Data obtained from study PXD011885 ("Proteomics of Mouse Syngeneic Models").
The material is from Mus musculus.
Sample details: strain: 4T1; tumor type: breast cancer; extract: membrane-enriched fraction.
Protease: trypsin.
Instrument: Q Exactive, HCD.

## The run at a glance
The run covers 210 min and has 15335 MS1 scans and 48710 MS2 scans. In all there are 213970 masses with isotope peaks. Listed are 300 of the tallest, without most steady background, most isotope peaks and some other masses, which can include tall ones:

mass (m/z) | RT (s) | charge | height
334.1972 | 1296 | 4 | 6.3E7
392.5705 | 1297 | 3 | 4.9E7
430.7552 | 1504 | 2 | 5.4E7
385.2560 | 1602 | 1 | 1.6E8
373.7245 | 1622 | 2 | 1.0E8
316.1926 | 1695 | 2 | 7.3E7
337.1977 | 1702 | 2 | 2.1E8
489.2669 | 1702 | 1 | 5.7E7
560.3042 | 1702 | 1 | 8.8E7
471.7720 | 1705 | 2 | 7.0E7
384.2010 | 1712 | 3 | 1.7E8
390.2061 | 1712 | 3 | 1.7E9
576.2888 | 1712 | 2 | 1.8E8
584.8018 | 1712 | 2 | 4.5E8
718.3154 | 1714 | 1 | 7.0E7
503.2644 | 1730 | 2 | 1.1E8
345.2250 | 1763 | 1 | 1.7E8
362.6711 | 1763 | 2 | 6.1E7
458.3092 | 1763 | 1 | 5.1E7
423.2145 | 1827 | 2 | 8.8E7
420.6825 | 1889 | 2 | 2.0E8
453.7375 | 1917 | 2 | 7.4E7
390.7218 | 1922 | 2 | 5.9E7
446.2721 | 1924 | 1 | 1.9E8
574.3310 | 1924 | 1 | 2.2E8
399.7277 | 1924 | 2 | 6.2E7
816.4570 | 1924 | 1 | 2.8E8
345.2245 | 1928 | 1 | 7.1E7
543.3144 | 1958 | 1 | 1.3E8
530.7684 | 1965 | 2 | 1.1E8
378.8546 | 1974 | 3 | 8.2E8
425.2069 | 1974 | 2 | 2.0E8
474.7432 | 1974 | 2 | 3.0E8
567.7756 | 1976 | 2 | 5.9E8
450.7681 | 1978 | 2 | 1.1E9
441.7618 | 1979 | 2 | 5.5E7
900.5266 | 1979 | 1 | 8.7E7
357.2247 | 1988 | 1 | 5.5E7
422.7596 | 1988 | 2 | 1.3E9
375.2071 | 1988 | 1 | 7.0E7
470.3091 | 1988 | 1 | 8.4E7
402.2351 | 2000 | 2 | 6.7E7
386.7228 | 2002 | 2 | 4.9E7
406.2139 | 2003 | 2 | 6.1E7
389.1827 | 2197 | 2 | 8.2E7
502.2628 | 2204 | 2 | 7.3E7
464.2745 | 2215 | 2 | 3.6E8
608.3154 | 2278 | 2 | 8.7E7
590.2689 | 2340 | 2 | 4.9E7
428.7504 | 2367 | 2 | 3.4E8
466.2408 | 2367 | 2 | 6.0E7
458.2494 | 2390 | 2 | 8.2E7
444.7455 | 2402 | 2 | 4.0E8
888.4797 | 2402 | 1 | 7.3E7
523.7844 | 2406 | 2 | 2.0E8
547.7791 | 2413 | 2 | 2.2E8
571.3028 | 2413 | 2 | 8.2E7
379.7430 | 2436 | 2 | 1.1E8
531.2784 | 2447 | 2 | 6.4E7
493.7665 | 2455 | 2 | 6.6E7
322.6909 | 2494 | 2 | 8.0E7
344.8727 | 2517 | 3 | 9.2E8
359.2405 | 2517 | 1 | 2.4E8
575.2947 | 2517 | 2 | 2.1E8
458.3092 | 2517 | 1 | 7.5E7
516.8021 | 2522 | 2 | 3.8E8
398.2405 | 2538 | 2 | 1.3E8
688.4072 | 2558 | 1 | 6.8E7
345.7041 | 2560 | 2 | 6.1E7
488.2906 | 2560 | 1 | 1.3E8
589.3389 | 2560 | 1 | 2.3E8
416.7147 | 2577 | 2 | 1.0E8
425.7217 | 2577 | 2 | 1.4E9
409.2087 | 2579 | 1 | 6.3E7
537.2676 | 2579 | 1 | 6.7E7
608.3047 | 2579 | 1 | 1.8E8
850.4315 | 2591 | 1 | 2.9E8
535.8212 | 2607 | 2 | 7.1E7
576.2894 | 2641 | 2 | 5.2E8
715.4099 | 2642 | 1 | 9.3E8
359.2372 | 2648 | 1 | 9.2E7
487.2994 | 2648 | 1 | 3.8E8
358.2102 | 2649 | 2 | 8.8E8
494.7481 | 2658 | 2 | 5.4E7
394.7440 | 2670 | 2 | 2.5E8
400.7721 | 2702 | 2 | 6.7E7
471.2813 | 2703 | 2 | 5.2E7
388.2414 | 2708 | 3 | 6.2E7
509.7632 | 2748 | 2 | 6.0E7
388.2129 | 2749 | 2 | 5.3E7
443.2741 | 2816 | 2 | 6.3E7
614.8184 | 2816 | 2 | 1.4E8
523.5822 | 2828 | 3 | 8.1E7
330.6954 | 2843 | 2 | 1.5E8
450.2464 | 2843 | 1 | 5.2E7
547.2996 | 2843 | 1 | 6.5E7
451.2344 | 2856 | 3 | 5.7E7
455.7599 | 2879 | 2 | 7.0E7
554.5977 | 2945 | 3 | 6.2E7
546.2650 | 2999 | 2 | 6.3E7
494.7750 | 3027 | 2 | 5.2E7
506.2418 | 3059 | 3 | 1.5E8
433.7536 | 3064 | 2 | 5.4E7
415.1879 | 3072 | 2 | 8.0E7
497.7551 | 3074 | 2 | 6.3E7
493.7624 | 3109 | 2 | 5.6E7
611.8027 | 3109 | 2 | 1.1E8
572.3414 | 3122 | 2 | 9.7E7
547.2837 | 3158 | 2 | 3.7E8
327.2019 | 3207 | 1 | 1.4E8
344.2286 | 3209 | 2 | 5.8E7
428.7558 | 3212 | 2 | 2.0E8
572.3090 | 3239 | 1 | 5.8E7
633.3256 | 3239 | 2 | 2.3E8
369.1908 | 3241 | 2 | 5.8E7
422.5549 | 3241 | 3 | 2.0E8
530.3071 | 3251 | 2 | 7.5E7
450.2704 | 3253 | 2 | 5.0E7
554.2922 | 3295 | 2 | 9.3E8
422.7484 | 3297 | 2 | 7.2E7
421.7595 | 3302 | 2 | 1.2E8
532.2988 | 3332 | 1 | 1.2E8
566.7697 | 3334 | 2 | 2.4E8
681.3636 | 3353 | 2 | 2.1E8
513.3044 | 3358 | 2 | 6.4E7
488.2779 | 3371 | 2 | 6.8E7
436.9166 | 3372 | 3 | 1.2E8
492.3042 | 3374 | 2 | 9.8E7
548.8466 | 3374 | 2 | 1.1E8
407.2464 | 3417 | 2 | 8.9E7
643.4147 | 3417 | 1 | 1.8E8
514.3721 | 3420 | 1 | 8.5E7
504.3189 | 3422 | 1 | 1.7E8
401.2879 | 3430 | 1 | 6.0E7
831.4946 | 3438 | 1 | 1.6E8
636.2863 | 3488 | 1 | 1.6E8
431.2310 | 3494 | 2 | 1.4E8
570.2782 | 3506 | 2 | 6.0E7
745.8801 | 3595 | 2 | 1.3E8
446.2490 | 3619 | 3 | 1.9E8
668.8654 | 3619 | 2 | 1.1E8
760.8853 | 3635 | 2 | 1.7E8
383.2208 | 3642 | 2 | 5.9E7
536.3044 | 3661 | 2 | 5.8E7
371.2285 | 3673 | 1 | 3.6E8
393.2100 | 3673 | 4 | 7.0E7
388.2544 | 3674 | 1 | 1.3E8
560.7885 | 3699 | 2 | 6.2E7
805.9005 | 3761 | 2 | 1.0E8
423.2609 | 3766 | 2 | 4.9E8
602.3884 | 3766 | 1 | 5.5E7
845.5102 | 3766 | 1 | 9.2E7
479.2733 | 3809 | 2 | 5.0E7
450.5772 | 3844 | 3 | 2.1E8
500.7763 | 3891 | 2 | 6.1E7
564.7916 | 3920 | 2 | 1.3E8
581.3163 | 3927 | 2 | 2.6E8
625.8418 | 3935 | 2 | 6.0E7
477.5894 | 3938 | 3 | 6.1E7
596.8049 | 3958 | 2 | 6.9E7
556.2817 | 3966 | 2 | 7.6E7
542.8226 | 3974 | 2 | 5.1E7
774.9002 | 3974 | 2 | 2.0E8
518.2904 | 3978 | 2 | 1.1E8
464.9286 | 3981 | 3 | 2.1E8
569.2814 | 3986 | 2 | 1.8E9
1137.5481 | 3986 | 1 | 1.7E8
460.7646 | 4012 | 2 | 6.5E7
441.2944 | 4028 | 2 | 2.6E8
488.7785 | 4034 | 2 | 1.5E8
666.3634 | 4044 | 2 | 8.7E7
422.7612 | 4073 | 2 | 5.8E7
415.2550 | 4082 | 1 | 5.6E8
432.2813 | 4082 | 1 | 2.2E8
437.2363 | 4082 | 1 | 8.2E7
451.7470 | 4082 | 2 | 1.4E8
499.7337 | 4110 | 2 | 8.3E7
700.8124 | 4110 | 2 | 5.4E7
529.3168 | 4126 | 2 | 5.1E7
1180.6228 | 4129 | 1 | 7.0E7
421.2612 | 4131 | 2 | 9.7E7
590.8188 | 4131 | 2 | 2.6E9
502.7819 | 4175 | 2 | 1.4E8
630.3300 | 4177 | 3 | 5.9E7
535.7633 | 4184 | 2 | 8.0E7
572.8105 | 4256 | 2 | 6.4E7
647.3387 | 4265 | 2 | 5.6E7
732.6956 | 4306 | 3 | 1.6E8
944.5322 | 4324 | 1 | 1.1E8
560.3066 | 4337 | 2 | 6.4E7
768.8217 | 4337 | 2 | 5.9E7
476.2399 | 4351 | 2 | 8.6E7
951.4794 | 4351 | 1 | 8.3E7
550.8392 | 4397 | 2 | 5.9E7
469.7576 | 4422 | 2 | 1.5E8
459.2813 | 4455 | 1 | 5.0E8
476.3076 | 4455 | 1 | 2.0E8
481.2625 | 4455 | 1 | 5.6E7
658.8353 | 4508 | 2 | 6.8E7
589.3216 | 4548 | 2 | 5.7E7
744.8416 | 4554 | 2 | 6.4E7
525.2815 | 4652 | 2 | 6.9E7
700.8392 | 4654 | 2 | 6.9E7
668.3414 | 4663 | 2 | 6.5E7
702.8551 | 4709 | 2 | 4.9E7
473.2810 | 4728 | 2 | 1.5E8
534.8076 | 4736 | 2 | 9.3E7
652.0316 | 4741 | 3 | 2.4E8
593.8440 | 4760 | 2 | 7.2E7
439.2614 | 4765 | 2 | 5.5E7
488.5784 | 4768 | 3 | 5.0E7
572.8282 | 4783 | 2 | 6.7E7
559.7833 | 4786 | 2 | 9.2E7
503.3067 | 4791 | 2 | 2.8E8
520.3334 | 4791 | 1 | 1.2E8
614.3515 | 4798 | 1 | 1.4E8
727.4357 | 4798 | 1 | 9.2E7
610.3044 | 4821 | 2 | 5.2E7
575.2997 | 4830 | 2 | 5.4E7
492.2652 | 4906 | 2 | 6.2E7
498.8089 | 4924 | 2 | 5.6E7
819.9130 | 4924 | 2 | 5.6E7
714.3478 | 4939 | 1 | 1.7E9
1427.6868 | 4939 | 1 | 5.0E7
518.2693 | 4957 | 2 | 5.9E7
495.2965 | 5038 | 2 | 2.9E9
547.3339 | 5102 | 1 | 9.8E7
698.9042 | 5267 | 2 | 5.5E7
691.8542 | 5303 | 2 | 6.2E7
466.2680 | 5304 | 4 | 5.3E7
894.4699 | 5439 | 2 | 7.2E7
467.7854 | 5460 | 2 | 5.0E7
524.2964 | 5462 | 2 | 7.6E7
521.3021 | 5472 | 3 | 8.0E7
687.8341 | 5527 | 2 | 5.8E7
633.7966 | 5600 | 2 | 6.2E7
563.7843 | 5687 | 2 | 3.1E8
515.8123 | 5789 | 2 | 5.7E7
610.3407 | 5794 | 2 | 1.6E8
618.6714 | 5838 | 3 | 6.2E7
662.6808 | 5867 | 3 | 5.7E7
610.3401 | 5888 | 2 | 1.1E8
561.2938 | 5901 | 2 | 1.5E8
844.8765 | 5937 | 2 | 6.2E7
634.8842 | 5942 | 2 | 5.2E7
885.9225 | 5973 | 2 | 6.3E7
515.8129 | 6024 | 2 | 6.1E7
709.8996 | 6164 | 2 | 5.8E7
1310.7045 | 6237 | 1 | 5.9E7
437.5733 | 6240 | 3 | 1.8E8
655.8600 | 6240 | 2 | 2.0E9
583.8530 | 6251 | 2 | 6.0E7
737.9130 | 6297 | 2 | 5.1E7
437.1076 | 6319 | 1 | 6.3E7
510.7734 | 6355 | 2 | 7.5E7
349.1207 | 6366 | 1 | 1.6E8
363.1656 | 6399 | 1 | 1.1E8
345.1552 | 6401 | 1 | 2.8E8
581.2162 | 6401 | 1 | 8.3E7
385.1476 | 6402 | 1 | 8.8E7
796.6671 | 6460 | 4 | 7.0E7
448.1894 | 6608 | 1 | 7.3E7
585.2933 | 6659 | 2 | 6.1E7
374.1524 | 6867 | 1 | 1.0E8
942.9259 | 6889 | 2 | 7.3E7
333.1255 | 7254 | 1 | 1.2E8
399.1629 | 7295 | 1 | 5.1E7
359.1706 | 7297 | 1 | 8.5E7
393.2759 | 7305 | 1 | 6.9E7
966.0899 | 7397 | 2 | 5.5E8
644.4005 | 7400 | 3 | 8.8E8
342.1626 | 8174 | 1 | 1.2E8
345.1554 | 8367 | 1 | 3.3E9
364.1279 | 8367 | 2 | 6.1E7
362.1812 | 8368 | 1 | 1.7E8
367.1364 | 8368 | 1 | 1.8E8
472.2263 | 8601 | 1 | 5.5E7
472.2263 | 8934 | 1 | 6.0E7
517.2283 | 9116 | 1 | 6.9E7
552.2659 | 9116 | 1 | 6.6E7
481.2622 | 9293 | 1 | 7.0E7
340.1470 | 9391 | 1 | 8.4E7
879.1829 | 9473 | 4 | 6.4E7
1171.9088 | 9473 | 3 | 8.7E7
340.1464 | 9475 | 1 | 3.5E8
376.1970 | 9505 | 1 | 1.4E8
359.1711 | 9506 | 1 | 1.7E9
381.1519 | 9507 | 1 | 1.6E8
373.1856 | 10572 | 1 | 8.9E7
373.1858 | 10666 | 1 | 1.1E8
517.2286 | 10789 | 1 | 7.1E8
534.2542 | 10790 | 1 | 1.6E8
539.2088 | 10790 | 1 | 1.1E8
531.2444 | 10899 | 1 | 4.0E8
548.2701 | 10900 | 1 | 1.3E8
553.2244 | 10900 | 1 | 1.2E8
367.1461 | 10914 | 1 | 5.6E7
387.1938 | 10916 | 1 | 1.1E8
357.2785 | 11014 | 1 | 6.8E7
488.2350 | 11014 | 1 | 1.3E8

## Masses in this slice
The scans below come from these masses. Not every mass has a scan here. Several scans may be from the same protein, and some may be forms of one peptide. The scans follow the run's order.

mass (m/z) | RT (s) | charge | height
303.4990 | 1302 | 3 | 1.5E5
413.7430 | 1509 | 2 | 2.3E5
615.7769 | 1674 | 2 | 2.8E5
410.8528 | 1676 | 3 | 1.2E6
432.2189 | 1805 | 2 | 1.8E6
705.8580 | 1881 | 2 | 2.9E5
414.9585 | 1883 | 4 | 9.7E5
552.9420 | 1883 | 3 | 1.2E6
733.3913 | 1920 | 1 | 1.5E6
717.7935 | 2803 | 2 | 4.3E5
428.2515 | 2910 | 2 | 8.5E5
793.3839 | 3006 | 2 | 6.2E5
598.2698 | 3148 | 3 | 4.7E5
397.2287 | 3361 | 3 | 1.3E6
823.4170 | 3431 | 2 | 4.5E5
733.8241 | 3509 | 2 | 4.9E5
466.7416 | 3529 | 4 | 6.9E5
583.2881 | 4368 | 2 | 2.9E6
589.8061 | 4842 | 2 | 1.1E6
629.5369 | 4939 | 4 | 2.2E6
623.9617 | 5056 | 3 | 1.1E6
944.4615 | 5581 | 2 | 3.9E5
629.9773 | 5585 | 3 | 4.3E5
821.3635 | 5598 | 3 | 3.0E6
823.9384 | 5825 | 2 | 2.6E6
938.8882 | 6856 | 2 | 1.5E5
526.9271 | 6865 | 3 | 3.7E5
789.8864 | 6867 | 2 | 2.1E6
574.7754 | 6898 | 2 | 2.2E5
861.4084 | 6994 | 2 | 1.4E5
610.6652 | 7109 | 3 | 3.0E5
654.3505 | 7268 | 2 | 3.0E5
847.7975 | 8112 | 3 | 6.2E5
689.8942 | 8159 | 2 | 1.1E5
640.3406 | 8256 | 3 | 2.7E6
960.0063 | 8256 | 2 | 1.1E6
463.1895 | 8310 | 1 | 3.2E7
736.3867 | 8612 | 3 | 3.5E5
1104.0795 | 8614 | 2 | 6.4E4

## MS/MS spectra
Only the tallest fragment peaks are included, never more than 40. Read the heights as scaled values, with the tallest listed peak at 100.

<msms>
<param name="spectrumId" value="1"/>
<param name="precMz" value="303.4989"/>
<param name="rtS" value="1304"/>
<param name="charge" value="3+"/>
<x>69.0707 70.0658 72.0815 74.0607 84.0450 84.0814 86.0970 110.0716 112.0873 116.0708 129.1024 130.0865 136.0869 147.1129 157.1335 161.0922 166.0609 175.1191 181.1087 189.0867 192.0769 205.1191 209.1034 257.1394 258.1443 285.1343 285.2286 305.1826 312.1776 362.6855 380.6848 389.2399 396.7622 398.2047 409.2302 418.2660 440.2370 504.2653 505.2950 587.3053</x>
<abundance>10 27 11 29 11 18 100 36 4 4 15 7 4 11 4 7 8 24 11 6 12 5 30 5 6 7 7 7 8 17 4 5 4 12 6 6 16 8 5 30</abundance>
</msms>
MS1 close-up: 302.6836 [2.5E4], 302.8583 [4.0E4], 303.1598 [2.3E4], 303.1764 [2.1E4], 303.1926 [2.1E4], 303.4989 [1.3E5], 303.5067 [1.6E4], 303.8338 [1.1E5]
Call: IAHFHQR (90%)
Fragment ions:
m/z 84.0450: Q-NH3 immonium
m/z 86.0970: L/I immonium
m/z 110.0716: H immonium
m/z 112.0873: R-NH3 immonium
m/z 157.1335: a2
m/z 175.1191: y1
m/z 181.1087: internal AH-CO
m/z 209.1034: internal AH
m/z 257.1394: internal HF-CO
m/z 285.1343: internal HF
m/z 362.6855: y5^2
m/z 398.2047: y6^2
m/z 440.2370: y3
m/z 587.3053: y4

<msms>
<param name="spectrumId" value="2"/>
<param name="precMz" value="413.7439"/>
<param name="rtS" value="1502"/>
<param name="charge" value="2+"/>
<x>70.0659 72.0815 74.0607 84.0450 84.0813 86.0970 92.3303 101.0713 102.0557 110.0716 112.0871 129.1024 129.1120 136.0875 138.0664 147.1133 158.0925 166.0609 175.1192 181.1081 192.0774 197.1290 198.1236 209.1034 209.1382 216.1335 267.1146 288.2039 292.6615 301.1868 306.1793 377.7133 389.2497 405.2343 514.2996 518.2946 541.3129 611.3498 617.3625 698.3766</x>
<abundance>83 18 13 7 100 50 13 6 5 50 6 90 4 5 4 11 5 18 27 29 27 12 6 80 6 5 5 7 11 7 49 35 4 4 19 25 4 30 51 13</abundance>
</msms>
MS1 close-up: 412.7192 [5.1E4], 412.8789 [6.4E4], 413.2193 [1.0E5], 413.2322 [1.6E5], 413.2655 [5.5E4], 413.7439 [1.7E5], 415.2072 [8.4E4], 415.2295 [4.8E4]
Call: KSPPELR (99%)
Fragment ions:
m/z 70.0659: P immonium
m/z 84.0450: E-H2O immonium
m/z 84.0813: K-NH3 immonium
m/z 86.0970: L/I immonium
m/z 102.0557: E immonium
m/z 112.0871: R-NH3 immonium
m/z 129.1120: R immonium
m/z 158.0925: y1-NH3
m/z 175.1192: y1
m/z 198.1236: b2-H2O
m/z 216.1335: b2
m/z 288.2039: y2
m/z 306.1793: y5^2
m/z 405.2343: prec-NH3^2
m/z 514.2996: y4
m/z 611.3498: y5
m/z 698.3766: y6

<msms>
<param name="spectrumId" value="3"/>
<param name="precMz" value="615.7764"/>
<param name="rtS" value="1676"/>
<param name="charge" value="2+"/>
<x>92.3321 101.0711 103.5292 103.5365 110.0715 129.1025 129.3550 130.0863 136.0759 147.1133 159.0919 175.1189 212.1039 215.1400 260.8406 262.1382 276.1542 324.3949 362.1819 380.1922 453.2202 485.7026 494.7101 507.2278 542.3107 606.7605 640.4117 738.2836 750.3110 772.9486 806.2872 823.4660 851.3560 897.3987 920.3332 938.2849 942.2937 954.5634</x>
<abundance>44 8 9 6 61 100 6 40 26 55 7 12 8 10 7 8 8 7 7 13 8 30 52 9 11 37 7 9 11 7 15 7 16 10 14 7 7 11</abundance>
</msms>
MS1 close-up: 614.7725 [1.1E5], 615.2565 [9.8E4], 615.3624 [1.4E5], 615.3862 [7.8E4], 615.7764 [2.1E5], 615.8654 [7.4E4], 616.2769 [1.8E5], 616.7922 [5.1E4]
Call: ELHTC[Carbamidomethyl]DVNDK (99%)
Fragment ions:
m/z 110.0715: H immonium
m/z 129.1025: y1-H2O
m/z 130.0863: y1-NH3
m/z 147.1133: y1
m/z 215.1400: a2
m/z 262.1382: y2
m/z 362.1819: b3-H2O
m/z 380.1922: b3
m/z 485.7026: y8-H2O^2
m/z 494.7101: y8^2
m/z 606.7605: prec-H2O^2
m/z 738.2836: b6-H2O
m/z 750.3110: y6
m/z 851.3560: y7

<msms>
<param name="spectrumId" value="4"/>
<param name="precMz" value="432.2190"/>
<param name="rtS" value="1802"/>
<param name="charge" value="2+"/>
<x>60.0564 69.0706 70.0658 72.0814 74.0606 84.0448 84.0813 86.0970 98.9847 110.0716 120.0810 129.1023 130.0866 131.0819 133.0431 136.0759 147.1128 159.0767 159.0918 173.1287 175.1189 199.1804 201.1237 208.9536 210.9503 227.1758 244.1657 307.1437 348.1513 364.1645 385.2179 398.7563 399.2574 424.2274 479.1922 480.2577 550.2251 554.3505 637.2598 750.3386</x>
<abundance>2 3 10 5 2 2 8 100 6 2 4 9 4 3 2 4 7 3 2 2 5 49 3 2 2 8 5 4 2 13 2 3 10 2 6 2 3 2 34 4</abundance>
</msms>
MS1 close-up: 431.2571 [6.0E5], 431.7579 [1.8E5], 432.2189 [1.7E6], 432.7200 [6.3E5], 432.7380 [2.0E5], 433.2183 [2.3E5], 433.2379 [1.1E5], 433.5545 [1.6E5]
Call: LIAEM[Oxidation]DR (80%)
Fragment ions:
m/z 84.0448: E-H2O immonium
m/z 86.0970: L/I immonium
m/z 175.1189: y1
m/z 199.1804: a2
m/z 227.1758: b2
m/z 637.2598: y5
m/z 750.3386: y6

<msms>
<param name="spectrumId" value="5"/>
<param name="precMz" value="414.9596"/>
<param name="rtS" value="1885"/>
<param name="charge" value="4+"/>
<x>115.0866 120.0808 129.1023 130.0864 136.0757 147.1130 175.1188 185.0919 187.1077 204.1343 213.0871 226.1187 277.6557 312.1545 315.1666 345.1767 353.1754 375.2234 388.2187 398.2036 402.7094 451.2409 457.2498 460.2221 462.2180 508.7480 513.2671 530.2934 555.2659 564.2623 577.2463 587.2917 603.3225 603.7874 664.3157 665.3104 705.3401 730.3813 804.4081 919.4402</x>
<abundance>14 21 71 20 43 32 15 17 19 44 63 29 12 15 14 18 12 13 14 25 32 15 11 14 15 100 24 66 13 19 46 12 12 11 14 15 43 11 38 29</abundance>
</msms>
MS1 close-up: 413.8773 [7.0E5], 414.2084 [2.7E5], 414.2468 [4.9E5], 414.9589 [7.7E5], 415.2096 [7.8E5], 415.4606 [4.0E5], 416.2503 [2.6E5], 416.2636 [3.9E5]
Call: KTDAPQPDVKDEEGK (99%)
Fragment ions:
m/z 129.1023: y1-H2O
m/z 130.0864: y1-NH3
m/z 147.1130: y1
m/z 185.0919: internal PD-CO
m/z 187.1077: y2-NH3
m/z 204.1343: y2
m/z 213.0871: internal PD
m/z 226.1187: internal PQ
m/z 312.1545: internal PDV
m/z 315.1666: y3-H2O
m/z 345.1767: b3
m/z 353.1754: y6^2
m/z 398.2036: b4-H2O
m/z 402.7094: y7^2
m/z 460.2221: y8^2
m/z 462.2180: y4
m/z 508.7480: y9^2
m/z 513.2671: b5
m/z 564.2623: y10-NH3^2
m/z 577.2463: y5
m/z 705.3401: y6
m/z 804.4081: y7
m/z 919.4402: y8

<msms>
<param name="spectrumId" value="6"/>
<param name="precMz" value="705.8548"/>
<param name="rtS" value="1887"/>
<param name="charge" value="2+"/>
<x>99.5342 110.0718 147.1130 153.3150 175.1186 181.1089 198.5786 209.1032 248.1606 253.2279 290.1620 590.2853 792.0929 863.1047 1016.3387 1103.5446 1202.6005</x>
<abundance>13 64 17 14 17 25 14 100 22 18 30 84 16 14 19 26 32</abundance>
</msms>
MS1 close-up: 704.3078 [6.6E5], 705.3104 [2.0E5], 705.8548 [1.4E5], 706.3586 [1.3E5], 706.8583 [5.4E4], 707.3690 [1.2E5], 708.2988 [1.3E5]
Call: no peptide assigned

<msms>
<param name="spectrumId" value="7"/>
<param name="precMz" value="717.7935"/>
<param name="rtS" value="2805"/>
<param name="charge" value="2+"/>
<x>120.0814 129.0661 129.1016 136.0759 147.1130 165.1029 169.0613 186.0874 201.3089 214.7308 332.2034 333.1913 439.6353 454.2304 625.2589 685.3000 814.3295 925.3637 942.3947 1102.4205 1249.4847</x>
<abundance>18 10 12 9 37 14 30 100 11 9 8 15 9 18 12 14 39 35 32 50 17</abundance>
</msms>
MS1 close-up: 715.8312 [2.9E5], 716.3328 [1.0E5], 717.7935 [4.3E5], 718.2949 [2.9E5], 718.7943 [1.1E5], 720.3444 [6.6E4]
Call: GQFC[Carbamidomethyl]QEC[Carbamidomethyl]ASGYK (99%)
Fragment ions:
m/z 120.0814: F immonium
m/z 129.1016: y1-H2O
m/z 136.0759: Y immonium
m/z 147.1130: y1
m/z 169.0613: b2-NH3
m/z 186.0874: b2
m/z 454.2304: y4
m/z 625.2589: y10^2
m/z 685.3000: y6
m/z 814.3295: y7
m/z 925.3637: y8-NH3
m/z 942.3947: y8
m/z 1102.4205: y9
m/z 1249.4847: y10

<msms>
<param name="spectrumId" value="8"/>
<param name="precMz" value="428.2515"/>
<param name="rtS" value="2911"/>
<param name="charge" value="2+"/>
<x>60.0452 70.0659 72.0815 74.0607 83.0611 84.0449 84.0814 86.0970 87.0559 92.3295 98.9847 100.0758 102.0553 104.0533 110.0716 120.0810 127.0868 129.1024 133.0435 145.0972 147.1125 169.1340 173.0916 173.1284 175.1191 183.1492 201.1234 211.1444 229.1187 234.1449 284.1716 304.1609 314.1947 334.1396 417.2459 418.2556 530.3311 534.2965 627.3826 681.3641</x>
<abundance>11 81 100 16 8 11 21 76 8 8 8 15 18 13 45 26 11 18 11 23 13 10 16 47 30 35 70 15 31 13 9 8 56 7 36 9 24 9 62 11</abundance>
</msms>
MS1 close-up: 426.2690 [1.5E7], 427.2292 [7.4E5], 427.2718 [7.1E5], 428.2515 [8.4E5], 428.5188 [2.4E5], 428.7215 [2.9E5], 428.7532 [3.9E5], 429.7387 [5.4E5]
Call: VEPIIER (95%)
Fragment ions:
m/z 70.0659: P immonium
m/z 72.0815: V immonium
m/z 84.0449: E-H2O immonium
m/z 86.0970: L/I immonium
m/z 102.0553: E immonium
m/z 175.1191: y1
m/z 183.1492: internal PI-CO
m/z 201.1234: a2
m/z 211.1444: internal PI
m/z 229.1187: b2
m/z 304.1609: y2
m/z 314.1947: y5^2
m/z 417.2459: y3
m/z 530.3311: y4
m/z 627.3826: y5

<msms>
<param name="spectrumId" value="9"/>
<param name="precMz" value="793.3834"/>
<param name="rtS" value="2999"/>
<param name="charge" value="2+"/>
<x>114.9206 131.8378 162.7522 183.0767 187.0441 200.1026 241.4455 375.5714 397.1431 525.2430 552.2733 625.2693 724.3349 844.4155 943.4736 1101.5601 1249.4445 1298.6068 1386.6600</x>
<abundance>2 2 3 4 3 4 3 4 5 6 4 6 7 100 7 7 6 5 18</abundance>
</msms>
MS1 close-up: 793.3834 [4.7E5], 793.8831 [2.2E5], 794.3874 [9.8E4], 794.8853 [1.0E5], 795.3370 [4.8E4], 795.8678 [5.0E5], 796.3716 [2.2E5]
Call: AQGGGGGGTVPSGELEGR (60%)
Fragment ions:
m/z 183.0767: b2-NH3
m/z 200.1026: b2
m/z 625.2693: b9-H2O
m/z 724.3349: b10-H2O
m/z 844.4155: y8
m/z 1101.5601: y11
m/z 1386.6600: y16

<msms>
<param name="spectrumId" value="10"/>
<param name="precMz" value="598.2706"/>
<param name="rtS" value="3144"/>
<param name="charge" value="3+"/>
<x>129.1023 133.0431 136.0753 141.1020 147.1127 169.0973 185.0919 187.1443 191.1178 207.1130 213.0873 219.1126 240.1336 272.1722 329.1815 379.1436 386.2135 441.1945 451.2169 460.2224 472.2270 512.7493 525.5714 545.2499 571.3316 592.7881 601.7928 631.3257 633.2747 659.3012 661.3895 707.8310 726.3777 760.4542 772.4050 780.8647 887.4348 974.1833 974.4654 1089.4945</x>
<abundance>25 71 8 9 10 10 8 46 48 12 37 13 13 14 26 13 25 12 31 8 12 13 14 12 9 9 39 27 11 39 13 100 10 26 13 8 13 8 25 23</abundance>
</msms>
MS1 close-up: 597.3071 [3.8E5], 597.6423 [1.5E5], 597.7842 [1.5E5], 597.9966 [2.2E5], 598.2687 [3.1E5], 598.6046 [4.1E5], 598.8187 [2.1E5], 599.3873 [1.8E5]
Call: AFC[Carbamidomethyl]PDLDSDNSGKNPR (99%)
Fragment ions:
m/z 133.0431: C(cam) immonium
m/z 185.0919: internal PD-CO
m/z 191.1178: a2
m/z 213.0873: internal PD
m/z 219.1126: b2
m/z 272.1722: y2
m/z 379.1436: b3
m/z 386.2135: y3
m/z 441.1945: internal PDLD
m/z 472.2270: y13^3
m/z 545.2499: y10^2
m/z 571.3316: y5
m/z 592.7881: y11-H2O^2
m/z 601.7928: y11^2
m/z 659.3012: y12^2
m/z 707.8310: y13^2
m/z 772.4050: y7
m/z 887.4348: y8
m/z 974.4654: y9
m/z 1089.4945: y10

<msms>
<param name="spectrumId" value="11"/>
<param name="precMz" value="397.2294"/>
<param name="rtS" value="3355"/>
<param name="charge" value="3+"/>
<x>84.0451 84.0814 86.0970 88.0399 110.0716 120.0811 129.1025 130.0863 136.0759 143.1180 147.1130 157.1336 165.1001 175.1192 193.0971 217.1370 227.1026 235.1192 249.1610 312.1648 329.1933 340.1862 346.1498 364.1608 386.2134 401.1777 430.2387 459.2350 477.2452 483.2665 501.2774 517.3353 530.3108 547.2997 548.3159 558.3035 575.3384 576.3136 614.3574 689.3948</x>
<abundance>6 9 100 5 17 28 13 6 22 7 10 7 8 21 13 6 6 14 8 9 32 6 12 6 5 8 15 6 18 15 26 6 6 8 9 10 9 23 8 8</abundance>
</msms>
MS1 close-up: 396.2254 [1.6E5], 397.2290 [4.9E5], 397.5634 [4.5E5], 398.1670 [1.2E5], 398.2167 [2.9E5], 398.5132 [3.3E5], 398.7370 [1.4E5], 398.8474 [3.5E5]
Call: HPEIVIATPGR (99%)
Fragment ions:
m/z 84.0451: E-H2O immonium
m/z 86.0970: L/I immonium
m/z 110.0716: H immonium
m/z 165.1001: y3^2
m/z 175.1192: y1
m/z 227.1026: internal PE
m/z 235.1192: b2
m/z 312.1648: y3-NH3
m/z 329.1933: y3
m/z 340.1862: internal PEI
m/z 346.1498: b3-H2O
m/z 364.1608: b3
m/z 430.2387: y4
m/z 459.2350: b4-H2O
m/z 477.2452: b4
m/z 483.2665: y5-H2O
m/z 501.2774: y5
m/z 548.3159: a5
m/z 558.3035: b5-H2O
m/z 576.3136: b5
m/z 614.3574: y6
m/z 689.3948: b6

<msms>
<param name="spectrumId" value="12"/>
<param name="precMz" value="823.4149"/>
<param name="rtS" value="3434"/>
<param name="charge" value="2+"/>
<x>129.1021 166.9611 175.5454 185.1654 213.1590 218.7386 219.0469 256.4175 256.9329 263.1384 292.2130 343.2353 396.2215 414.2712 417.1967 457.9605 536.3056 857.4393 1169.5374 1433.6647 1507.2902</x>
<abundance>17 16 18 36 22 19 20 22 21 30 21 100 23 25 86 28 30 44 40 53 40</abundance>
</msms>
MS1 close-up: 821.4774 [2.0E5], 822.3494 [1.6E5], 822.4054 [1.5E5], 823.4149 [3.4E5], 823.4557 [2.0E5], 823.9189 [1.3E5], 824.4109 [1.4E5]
Call: LVTGTMDAGNGGSAAPVK (60%)
Fragment ions:
m/z 129.1021: y1-H2O
m/z 185.1654: a2
m/z 213.1590: b2
m/z 343.2353: y3
m/z 414.2712: y4
m/z 857.4393: y10
m/z 1433.6647: y16

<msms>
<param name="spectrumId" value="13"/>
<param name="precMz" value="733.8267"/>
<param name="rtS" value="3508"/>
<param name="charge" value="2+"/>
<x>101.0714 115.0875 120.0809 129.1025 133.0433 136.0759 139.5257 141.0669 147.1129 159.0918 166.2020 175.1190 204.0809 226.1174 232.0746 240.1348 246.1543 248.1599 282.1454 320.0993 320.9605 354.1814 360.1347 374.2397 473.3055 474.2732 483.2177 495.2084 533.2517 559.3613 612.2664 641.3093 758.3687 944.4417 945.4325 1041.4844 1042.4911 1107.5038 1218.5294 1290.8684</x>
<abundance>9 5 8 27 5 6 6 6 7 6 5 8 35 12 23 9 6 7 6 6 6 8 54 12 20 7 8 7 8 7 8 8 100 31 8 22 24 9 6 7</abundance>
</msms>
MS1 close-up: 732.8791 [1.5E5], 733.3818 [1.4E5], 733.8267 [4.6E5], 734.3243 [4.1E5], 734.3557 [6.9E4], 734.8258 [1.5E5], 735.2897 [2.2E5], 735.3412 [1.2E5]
Call: C[Carbamidomethyl]AQYWPQQEEK (99%)
Fragment ions:
m/z 101.0714: Q immonium
m/z 129.1025: y1-H2O
m/z 133.0433: a1
m/z 136.0759: Y immonium
m/z 147.1129: y1
m/z 159.0918: W immonium
m/z 204.0809: a2
m/z 226.1174: internal PQ
m/z 232.0746: b2
m/z 360.1347: b3
m/z 483.2177: internal PQQE
m/z 533.2517: y4
m/z 758.3687: y6
m/z 944.4417: y7
m/z 1107.5038: y8
m/z 1218.5294: y9-NH3

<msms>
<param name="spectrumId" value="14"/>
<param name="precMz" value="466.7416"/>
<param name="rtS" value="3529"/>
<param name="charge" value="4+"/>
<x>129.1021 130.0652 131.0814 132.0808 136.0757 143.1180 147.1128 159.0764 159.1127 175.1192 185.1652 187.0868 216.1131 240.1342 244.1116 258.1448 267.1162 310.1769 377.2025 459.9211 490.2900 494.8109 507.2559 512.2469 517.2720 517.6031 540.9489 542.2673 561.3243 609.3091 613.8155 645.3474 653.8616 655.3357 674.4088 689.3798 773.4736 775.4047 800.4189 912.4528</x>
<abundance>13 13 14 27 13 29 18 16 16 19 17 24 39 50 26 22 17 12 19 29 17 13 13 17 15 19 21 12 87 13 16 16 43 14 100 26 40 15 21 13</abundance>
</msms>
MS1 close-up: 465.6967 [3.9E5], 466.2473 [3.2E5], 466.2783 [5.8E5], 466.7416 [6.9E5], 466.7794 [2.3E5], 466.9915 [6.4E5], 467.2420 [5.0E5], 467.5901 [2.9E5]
Call: GWAGDAGC[Carbamidomethyl]TPRPPIRPR (80%)
Fragment ions:
m/z 175.1192: y1
m/z 216.1131: a2
m/z 244.1116: b2
m/z 459.9211: y12^3
m/z 494.8109: y8^2
m/z 517.2720: y14^3
m/z 517.6031: y14^3 M+1
m/z 540.9489: y15^3
m/z 645.3474: y11-NH3^2
m/z 653.8616: y11^2
m/z 689.3798: y12^2
m/z 775.4047: y14^2

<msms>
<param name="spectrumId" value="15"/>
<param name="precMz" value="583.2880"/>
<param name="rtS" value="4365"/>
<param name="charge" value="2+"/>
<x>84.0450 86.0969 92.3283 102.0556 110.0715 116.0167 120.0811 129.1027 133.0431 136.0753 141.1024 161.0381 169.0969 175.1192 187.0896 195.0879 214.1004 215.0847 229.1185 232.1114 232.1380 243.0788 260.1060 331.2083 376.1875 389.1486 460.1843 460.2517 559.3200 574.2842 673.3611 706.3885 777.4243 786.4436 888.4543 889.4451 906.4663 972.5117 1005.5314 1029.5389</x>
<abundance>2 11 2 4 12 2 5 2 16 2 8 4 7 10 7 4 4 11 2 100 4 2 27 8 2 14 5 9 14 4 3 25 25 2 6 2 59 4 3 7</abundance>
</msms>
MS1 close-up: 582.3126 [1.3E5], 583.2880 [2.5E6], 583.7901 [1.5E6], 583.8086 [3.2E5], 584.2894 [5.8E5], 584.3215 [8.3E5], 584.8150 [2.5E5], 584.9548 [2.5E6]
Call: C[Carbamidomethyl]VEAFVEVGR (99%)
Fragment ions:
m/z 84.0450: E-H2O immonium
m/z 102.0556: E immonium
m/z 120.0811: F immonium
m/z 133.0431: a1
m/z 175.1192: y1
m/z 229.1185: internal VE
m/z 232.1114: a2
m/z 232.1380: y2
m/z 260.1060: b2
m/z 331.2083: y3
m/z 376.1875: internal FVE
m/z 389.1486: b3
m/z 460.1843: b4
m/z 460.2517: y4
m/z 559.3200: y5
m/z 574.2842: prec-H2O^2
m/z 706.3885: y6
m/z 777.4243: y7
m/z 888.4543: y8-H2O
m/z 889.4451: y8-NH3
m/z 906.4663: y8
m/z 1005.5314: y9

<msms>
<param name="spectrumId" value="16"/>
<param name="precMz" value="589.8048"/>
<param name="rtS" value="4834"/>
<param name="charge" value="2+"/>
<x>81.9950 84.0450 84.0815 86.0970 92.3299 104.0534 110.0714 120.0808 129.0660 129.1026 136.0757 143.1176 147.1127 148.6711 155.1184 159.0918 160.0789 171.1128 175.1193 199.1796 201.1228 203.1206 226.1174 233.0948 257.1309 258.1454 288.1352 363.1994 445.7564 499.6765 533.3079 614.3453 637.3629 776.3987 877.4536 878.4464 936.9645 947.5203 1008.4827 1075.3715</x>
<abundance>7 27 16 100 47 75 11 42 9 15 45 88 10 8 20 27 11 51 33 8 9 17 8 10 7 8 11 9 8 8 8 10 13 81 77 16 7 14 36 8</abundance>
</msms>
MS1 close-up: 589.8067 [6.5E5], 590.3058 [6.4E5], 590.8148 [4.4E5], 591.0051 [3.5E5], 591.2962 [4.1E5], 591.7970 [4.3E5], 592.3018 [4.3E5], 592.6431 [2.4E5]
Call: AVMTWGGLSTR (99%)
Fragment ions:
m/z 86.0970: L/I immonium
m/z 104.0534: M immonium
m/z 143.1176: a2
m/z 159.0918: W immonium
m/z 171.1128: b2
m/z 175.1193: y1
m/z 201.1228: internal LS
m/z 233.0948: internal MT
m/z 258.1454: internal GLS
m/z 288.1352: internal TW
m/z 363.1994: y3
m/z 533.3079: y5
m/z 776.3987: y7
m/z 877.4536: y8

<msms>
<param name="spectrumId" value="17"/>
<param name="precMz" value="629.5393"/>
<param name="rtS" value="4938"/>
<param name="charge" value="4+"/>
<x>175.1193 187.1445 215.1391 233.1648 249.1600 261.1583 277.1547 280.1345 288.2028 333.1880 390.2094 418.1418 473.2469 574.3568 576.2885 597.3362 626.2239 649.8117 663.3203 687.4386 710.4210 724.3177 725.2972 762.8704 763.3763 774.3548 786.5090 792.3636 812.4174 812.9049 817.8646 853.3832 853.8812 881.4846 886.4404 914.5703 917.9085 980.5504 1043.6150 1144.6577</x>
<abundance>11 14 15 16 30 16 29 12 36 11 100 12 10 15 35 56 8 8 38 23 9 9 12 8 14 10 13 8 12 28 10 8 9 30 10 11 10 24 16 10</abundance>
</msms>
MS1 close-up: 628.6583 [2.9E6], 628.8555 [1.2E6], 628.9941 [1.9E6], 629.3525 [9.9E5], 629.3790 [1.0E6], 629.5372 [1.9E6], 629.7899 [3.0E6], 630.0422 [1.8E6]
Call: none found

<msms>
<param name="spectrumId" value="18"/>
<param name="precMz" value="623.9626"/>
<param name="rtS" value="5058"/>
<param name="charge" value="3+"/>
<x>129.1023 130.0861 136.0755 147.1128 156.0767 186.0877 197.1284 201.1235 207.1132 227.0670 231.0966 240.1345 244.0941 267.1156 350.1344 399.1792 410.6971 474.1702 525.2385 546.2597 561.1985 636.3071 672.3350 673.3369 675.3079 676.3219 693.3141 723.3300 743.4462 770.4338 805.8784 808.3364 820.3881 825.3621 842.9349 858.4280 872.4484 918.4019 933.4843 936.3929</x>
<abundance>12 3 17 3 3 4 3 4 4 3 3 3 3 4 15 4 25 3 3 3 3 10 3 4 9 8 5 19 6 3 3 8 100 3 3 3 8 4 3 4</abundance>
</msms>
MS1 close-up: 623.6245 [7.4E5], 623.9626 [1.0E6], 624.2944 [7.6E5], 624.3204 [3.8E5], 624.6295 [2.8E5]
Call: unidentified

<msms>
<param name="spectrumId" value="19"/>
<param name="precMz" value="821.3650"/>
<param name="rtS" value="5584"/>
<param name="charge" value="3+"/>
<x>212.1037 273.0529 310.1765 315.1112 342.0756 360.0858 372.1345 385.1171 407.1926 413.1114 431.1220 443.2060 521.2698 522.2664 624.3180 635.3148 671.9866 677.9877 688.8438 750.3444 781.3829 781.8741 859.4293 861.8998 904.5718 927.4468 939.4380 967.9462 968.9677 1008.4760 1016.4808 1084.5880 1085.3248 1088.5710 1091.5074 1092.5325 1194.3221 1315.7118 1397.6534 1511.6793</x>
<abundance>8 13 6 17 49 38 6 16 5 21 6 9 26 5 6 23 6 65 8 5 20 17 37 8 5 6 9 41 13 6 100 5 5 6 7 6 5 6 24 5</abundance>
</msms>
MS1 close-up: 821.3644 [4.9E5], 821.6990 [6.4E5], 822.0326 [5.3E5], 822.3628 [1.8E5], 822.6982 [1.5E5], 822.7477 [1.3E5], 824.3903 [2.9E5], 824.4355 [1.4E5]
Call: C[Pyro-carbamidomethyl]ESAPGC[Carbamidomethyl]GVWQRPMIDNPNYK (75%)
Fragment ions:
m/z 212.1037: internal NP
m/z 273.0529: b2
m/z 310.1765: y2
m/z 315.1112: internal PGC[Carbamidomethyl]
m/z 342.0756: b3-H2O
m/z 360.0858: b3
m/z 372.1345: internal PGC[Carbamidomethyl]G
m/z 407.1926: y3-NH3
m/z 413.1114: b4-H2O
m/z 431.1220: b4
m/z 521.2698: y4
m/z 624.3180: y10^2
m/z 635.3148: y5
m/z 750.3444: y6
m/z 781.3829: y12^2
m/z 859.4293: y14^2
m/z 939.4380: y15^2
m/z 967.9462: y16^2
m/z 1016.4808: y17^2
m/z 1091.5074: y9

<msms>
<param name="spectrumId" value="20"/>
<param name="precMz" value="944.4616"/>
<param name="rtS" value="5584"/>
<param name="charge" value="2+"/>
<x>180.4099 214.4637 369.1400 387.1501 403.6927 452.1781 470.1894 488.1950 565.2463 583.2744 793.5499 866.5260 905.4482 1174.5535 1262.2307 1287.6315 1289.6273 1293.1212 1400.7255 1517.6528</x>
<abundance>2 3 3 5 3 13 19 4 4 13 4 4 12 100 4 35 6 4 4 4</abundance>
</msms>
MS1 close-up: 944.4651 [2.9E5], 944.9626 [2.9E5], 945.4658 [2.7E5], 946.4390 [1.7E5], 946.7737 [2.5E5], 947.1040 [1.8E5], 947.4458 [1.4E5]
Call: EEQTILPGDNLITEC[Carbamidomethyl]R (90%)
Fragment ions:
m/z 369.1400: b3-H2O
m/z 387.1501: b3
m/z 470.1894: b4-H2O
m/z 488.1950: b4
m/z 565.2463: y4
m/z 583.2744: b5-H2O
m/z 905.4482: y7
m/z 1174.5535: y10
m/z 1287.6315: y11
m/z 1400.7255: y12

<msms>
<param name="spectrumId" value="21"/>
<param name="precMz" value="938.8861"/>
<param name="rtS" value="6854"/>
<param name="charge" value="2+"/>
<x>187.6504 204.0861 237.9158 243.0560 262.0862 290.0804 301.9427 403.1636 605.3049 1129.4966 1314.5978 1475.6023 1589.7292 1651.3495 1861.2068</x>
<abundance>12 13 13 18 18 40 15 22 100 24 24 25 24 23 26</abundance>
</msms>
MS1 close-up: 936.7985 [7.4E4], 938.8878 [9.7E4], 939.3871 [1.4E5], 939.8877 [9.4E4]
Call: C[Carbamidomethyl]ELC[Carbamidomethyl]ADGFFGDPFGER (90%)
Fragment ions:
m/z 262.0862: a2
m/z 290.0804: b2
m/z 403.1636: b3
m/z 605.3049: y5
m/z 1314.5978: y12

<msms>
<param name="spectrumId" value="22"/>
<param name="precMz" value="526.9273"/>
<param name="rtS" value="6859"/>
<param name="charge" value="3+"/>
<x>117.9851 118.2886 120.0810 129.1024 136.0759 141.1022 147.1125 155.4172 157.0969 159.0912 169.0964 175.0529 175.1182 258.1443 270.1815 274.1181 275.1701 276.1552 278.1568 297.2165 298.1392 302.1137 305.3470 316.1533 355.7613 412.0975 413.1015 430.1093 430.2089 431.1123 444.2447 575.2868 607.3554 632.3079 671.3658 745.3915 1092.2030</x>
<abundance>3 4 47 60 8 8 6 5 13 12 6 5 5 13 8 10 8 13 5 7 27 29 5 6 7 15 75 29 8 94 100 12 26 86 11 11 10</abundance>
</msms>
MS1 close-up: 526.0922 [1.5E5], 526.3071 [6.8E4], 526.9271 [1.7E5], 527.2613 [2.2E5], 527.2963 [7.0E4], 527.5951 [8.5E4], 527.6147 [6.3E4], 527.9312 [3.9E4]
Call: GVDWFASAIGMPAEK (99%)
Fragment ions:
m/z 120.0810: F immonium
m/z 129.1024: a2
m/z 141.1022: internal PA-CO
m/z 147.1125: y1
m/z 157.0969: b2
m/z 159.0912: W immonium
m/z 169.0964: internal PA
m/z 258.1443: y2-H2O
m/z 274.1181: internal DW-CO
m/z 276.1552: y2
m/z 298.1392: internal PAE
m/z 302.1137: internal DW
m/z 444.2447: y4
m/z 575.2868: y5
m/z 632.3079: y6
m/z 745.3915: y7

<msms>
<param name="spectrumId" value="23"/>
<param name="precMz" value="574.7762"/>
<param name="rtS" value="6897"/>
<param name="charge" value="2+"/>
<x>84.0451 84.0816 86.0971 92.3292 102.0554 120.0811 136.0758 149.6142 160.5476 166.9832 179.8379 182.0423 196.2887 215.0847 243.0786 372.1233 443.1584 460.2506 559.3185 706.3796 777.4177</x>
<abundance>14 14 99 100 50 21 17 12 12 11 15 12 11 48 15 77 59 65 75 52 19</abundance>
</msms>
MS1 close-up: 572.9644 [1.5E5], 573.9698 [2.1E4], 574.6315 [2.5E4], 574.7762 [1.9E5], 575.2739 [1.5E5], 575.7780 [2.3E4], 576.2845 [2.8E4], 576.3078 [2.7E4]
Relative to scan 15, the neutral mass is about 17.02 Da lighter. Recurring here: scan 15's y4, y5, y6 and y7. Shifted by that mass: scan 15's b2 to 243.0786, b3 to 372.1233, b4 to 443.1584.
Call: C[Pyro-carbamidomethyl]VEAFVEVGR (75%)
Fragment ions:
m/z 84.0451: E-H2O immonium
m/z 102.0554: E immonium
m/z 120.0811: F immonium
m/z 215.0847: a2
m/z 243.0786: b2
m/z 372.1233: b3
m/z 443.1584: b4
m/z 460.2506: y4
m/z 559.3185: y5
m/z 706.3796: y6
m/z 777.4177: y7

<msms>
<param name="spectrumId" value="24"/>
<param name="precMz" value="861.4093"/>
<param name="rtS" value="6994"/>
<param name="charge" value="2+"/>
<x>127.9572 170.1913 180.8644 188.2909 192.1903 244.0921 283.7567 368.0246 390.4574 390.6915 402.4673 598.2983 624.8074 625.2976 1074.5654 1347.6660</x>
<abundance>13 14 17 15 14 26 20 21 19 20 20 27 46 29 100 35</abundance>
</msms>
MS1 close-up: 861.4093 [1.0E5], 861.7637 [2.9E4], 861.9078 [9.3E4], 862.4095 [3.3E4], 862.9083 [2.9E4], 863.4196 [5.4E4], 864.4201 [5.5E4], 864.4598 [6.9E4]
Call: NEMC[Carbamidomethyl]LSYLLYYPR (90%)
Fragment ions:
m/z 244.0921: b2
m/z 598.2983: y4
m/z 1074.5654: y8
m/z 1347.6660: y10

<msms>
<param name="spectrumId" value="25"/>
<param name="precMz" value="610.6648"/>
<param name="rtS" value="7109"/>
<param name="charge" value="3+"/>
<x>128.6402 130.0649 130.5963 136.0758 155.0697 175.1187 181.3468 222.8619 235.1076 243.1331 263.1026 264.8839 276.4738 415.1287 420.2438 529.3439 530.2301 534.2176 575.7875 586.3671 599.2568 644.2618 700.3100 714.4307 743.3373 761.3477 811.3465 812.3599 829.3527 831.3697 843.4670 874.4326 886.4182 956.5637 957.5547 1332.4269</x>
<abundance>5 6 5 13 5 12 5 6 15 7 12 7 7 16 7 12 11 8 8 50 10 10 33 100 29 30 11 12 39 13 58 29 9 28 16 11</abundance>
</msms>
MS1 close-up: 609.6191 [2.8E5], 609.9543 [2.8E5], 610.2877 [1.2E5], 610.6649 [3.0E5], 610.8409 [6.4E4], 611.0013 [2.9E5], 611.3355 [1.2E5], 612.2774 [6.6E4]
Call: QPSAYDVILEGAGLQIR (90%)
Fragment ions:
m/z 136.0758: Y immonium
m/z 175.1187: y1
m/z 235.1076: internal AY
m/z 243.1331: internal LE
m/z 529.3439: y4
m/z 530.2301: b5-NH3
m/z 534.2176: internal PSAYD
m/z 586.3671: y5
m/z 644.2618: b6-H2O
m/z 714.4307: y7
m/z 743.3373: b7-H2O
m/z 761.3477: b7
m/z 843.4670: y8
m/z 874.4326: b8
m/z 956.5637: y9

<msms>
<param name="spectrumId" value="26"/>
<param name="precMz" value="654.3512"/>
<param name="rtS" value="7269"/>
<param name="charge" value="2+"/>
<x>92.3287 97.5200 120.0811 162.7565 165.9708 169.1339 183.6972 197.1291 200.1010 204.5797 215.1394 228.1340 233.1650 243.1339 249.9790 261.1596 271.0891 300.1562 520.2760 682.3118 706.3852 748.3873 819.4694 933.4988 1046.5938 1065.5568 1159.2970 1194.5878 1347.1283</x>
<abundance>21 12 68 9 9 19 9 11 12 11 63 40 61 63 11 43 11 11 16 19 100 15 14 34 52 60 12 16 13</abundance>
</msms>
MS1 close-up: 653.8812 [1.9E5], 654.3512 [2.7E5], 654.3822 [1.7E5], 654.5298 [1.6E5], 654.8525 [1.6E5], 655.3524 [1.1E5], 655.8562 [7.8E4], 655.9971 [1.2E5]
Call: IEGFLDIMEIK (99%)
Fragment ions:
m/z 120.0811: F immonium
m/z 215.1394: a2
m/z 243.1339: b2
m/z 300.1562: b3
m/z 520.2760: y4
m/z 748.3873: y6
m/z 1065.5568: y9
m/z 1194.5878: y10

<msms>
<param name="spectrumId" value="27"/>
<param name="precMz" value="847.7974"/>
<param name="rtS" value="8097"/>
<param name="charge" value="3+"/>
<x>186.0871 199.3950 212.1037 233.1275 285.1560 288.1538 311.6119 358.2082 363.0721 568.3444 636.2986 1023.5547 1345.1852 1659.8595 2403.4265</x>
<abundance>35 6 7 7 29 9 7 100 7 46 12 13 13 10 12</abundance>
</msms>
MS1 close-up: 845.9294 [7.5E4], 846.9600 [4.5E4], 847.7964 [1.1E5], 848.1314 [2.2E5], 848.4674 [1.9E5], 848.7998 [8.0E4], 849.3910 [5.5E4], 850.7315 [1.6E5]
Call: ANVVSTVLPYFDLVNQNVPIPNK (60%)
Fragment ions:
m/z 186.0871: b2
m/z 212.1037: internal PN
m/z 285.1560: b3
m/z 288.1538: internal VST
m/z 358.2082: y3
m/z 568.3444: y5
m/z 636.2986: internal PYFDL
m/z 1023.5547: y9

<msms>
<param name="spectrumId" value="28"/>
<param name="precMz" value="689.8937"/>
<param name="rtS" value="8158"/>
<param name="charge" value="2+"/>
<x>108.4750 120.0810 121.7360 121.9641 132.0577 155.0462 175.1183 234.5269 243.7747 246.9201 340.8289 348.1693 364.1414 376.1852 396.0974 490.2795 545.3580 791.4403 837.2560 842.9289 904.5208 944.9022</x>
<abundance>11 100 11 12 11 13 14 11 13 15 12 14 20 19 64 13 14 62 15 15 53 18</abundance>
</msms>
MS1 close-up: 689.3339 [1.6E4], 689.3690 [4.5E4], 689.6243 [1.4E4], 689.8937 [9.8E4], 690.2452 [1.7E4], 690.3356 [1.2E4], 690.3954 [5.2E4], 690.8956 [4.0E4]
Call: LDFVLTSLMALR (90%)
Fragment ions:
m/z 120.0810: F immonium
m/z 175.1183: y1
m/z 376.1852: b3
m/z 490.2795: y4
m/z 791.4403: y7
m/z 904.5208: y8

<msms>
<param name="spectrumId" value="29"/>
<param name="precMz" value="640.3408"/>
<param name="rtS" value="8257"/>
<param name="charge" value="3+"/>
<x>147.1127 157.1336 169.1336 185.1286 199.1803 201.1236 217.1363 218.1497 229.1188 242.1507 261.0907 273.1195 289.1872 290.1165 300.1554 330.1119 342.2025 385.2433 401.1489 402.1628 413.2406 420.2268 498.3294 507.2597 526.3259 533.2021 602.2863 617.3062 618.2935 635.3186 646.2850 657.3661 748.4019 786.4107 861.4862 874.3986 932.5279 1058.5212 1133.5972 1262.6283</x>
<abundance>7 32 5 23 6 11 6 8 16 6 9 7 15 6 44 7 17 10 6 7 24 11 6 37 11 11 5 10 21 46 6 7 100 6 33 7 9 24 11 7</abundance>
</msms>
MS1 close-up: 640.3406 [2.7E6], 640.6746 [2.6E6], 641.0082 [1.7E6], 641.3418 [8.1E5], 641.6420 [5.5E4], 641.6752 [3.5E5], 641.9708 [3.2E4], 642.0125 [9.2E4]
Call: ALDLLMESNAIIQSMAAK (99%)
Fragment ions:
m/z 147.1127: y1
m/z 157.1336: a2
m/z 185.1286: b2
m/z 201.1236: y2-NH3
m/z 218.1497: y2
m/z 229.1188: internal LD
m/z 242.1507: internal IQ
m/z 261.0907: internal ME
m/z 273.1195: internal SNA
m/z 289.1872: y3
m/z 290.1165: internal SMA
m/z 300.1554: b3
m/z 342.2025: internal LDL
m/z 385.2433: a4
m/z 402.1628: internal ESNA
m/z 413.2406: b4
m/z 420.2268: y4
m/z 498.3294: a5
m/z 507.2597: y5
m/z 526.3259: b5
m/z 617.3062: y6-H2O
m/z 618.2935: y6-NH3
m/z 635.3186: y6
m/z 657.3661: b6
m/z 748.4019: y7
m/z 786.4107: b7
m/z 861.4862: y8
m/z 932.5279: y9
m/z 1058.5212: b10
m/z 1133.5972: y11

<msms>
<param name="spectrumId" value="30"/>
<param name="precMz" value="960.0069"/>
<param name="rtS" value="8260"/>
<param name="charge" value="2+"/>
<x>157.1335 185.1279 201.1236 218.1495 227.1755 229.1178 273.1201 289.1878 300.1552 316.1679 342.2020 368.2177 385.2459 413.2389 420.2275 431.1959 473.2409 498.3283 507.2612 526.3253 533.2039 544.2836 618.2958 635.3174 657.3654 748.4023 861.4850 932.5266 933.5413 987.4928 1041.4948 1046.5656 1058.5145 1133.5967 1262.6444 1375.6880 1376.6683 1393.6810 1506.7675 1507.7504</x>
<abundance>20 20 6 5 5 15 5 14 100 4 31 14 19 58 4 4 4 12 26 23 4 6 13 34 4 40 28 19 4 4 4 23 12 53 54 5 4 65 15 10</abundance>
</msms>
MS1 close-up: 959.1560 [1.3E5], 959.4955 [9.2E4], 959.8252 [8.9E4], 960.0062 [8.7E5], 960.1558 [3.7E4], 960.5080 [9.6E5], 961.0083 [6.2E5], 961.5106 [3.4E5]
The same neutral mass as scan 29, in a different charge state and at about the same time. Shared peaks include that scan's y3, y4, y5, y6, y7, y8, y9 and y11.
Call: ALDLLMESNAIIQSMAAK (99%)
Fragment ions:
m/z 157.1335: a2
m/z 185.1279: b2
m/z 201.1236: y2-NH3
m/z 218.1495: y2
m/z 227.1755: internal LL
m/z 229.1178: internal LD
m/z 273.1201: internal SNA
m/z 289.1878: y3
m/z 300.1552: b3
m/z 342.2020: internal LDL
m/z 385.2459: a4
m/z 413.2389: b4
m/z 420.2275: y4
m/z 473.2409: internal DLLM
m/z 498.3283: a5
m/z 507.2612: y5
m/z 526.3253: b5
m/z 618.2958: y6-NH3
m/z 635.3174: y6
m/z 657.3654: b6
m/z 748.4023: y7
m/z 861.4850: y8
m/z 932.5266: y9
m/z 1041.4948: b10-NH3
m/z 1046.5656: y10
m/z 1058.5145: b10
m/z 1133.5967: y11
m/z 1262.6444: y12
m/z 1376.6683: y13-NH3
m/z 1393.6810: y13
m/z 1506.7675: y14

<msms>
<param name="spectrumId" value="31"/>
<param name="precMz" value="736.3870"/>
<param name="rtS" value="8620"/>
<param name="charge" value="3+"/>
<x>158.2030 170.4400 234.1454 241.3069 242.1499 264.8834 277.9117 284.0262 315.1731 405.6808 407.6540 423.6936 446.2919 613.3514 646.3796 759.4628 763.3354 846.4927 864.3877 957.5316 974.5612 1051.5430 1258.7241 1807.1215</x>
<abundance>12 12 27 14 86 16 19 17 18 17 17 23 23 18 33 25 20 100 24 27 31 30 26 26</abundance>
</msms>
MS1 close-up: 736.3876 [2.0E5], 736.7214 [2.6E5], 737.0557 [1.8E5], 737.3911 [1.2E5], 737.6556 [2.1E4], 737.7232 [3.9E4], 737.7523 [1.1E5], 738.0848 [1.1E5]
Call: IQMDQFTQQLQSLEALVSK (99%)
Fragment ions:
m/z 234.1454: y2
m/z 242.1499: b2
m/z 315.1731: y6-NH3^2
m/z 446.2919: y4
m/z 646.3796: y6
m/z 759.4628: y7
m/z 763.3354: b6
m/z 846.4927: y8
m/z 864.3877: b7
m/z 957.5316: y9-NH3
m/z 974.5612: y9

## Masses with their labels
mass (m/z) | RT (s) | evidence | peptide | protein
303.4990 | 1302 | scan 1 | IAHFHQR | Gcat
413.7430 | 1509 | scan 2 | KSPPELR | Cyb5r1
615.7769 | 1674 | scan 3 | ELHTC[Carbamidomethyl]DVNDK | Moxd1
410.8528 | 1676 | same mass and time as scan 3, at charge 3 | ELHTC[Carbamidomethyl]DVNDK | Moxd1
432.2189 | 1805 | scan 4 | LIAEM[Oxidation]DR (uncertain) | Golgb1, if the peptide is right
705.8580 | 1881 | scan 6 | unknown | -
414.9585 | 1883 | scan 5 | KTDAPQPDVKDEEGK | Canx
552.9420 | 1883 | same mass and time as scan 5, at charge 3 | KTDAPQPDVKDEEGK | Canx
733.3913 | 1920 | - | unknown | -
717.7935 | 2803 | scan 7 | GQFC[Carbamidomethyl]QEC[Carbamidomethyl]ASGYK | Lamc2
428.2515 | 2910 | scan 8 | VEPIIER | Moxd1
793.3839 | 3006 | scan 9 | AQGGGGGGTVPSGELEGR (uncertain) | a variant or close relative of Lamc2, if the peptide is right
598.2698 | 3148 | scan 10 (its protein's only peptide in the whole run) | AFC[Carbamidomethyl]PDLDSDNSGKNPR | Slc39a6 (rests on one peptide)
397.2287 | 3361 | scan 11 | HPEIVIATPGR | Ddx24
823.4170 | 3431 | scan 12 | LVTGTMDAGNGGSAAPVK (uncertain) | Golgb1, if the peptide is right
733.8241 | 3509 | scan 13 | C[Carbamidomethyl]AQYWPQQEEK | Ptpn1
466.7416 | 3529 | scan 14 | GWAGDAGC[Carbamidomethyl]TPRPPIRPR (uncertain) | Mfsd10, if the peptide is right
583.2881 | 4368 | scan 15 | C[Carbamidomethyl]VEAFVEVGR | Gcat
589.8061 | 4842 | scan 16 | AVMTWGGLSTR | Moxd1
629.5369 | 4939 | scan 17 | unknown | -
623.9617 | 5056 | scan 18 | unknown | -
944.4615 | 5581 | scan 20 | EEQTILPGDNLITEC[Carbamidomethyl]R | Moxd1
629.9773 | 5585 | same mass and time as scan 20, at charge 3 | EEQTILPGDNLITEC[Carbamidomethyl]R | Moxd1
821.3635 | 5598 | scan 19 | C[Pyro-carbamidomethyl]ESAPGC[Carbamidomethyl]GVWQRPMIDNPNYK (uncertain) | Canx, if the peptide is right
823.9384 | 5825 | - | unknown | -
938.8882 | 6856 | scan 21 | C[Carbamidomethyl]ELC[Carbamidomethyl]ADGFFGDPFGER | Lamc2
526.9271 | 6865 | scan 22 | GVDWFASAIGMPAEK | Mfsd10
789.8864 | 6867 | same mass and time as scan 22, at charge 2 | GVDWFASAIGMPAEK | Mfsd10
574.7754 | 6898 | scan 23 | C[Pyro-carbamidomethyl]VEAFVEVGR (uncertain) | Gcat, if the peptide is right
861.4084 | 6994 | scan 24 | NEMC[Carbamidomethyl]LSYLLYYPR | Moxd1
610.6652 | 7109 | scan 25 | QPSAYDVILEGAGLQIR | Lamc2
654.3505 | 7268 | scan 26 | IEGFLDIMEIK | Plcg2
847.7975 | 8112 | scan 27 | ANVVSTVLPYFDLVNQNVPIPNK (uncertain) | Moxd1, if the peptide is right
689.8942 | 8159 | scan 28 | LDFVLTSLMALR | Rmdn3
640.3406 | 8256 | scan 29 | ALDLLMESNAIIQSMAAK | Gcat
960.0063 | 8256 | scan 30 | ALDLLMESNAIIQSMAAK | Gcat
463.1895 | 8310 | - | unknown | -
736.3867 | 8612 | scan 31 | IQMDQFTQQLQSLEALVSK | Lamc2
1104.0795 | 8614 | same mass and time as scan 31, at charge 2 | IQMDQFTQQLQSLEALVSK | Lamc2

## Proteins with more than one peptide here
- Scans 1, 15, 29 and 30: 3 peptides of 2-amino-3-ketobutyrate coenzyme A ligase, mitochondrial (Gcat, O88986). These scans cover residues 116-122, 306-323 and 401-410 of its 416 residues. Scan 23 may belong here too.
- Scans 3, 8, 16, 20 and 24: 5 peptides of DBH-like monooxygenase protein 1 (Moxd1, Q9CXI3). These scans cover residues 125-134, 222-228, 429-444 and 451-474 of its 613 residues. Scan 27 may belong here too.
- Scans 7, 21, 25 and 31: 4 peptides of Laminin subunit gamma-2 (Lamc2, Q61092). These scans cover residues 281-297, 390-401, 493-508 and 619-637 of its 1191 residues. Scan 9 may belong here too.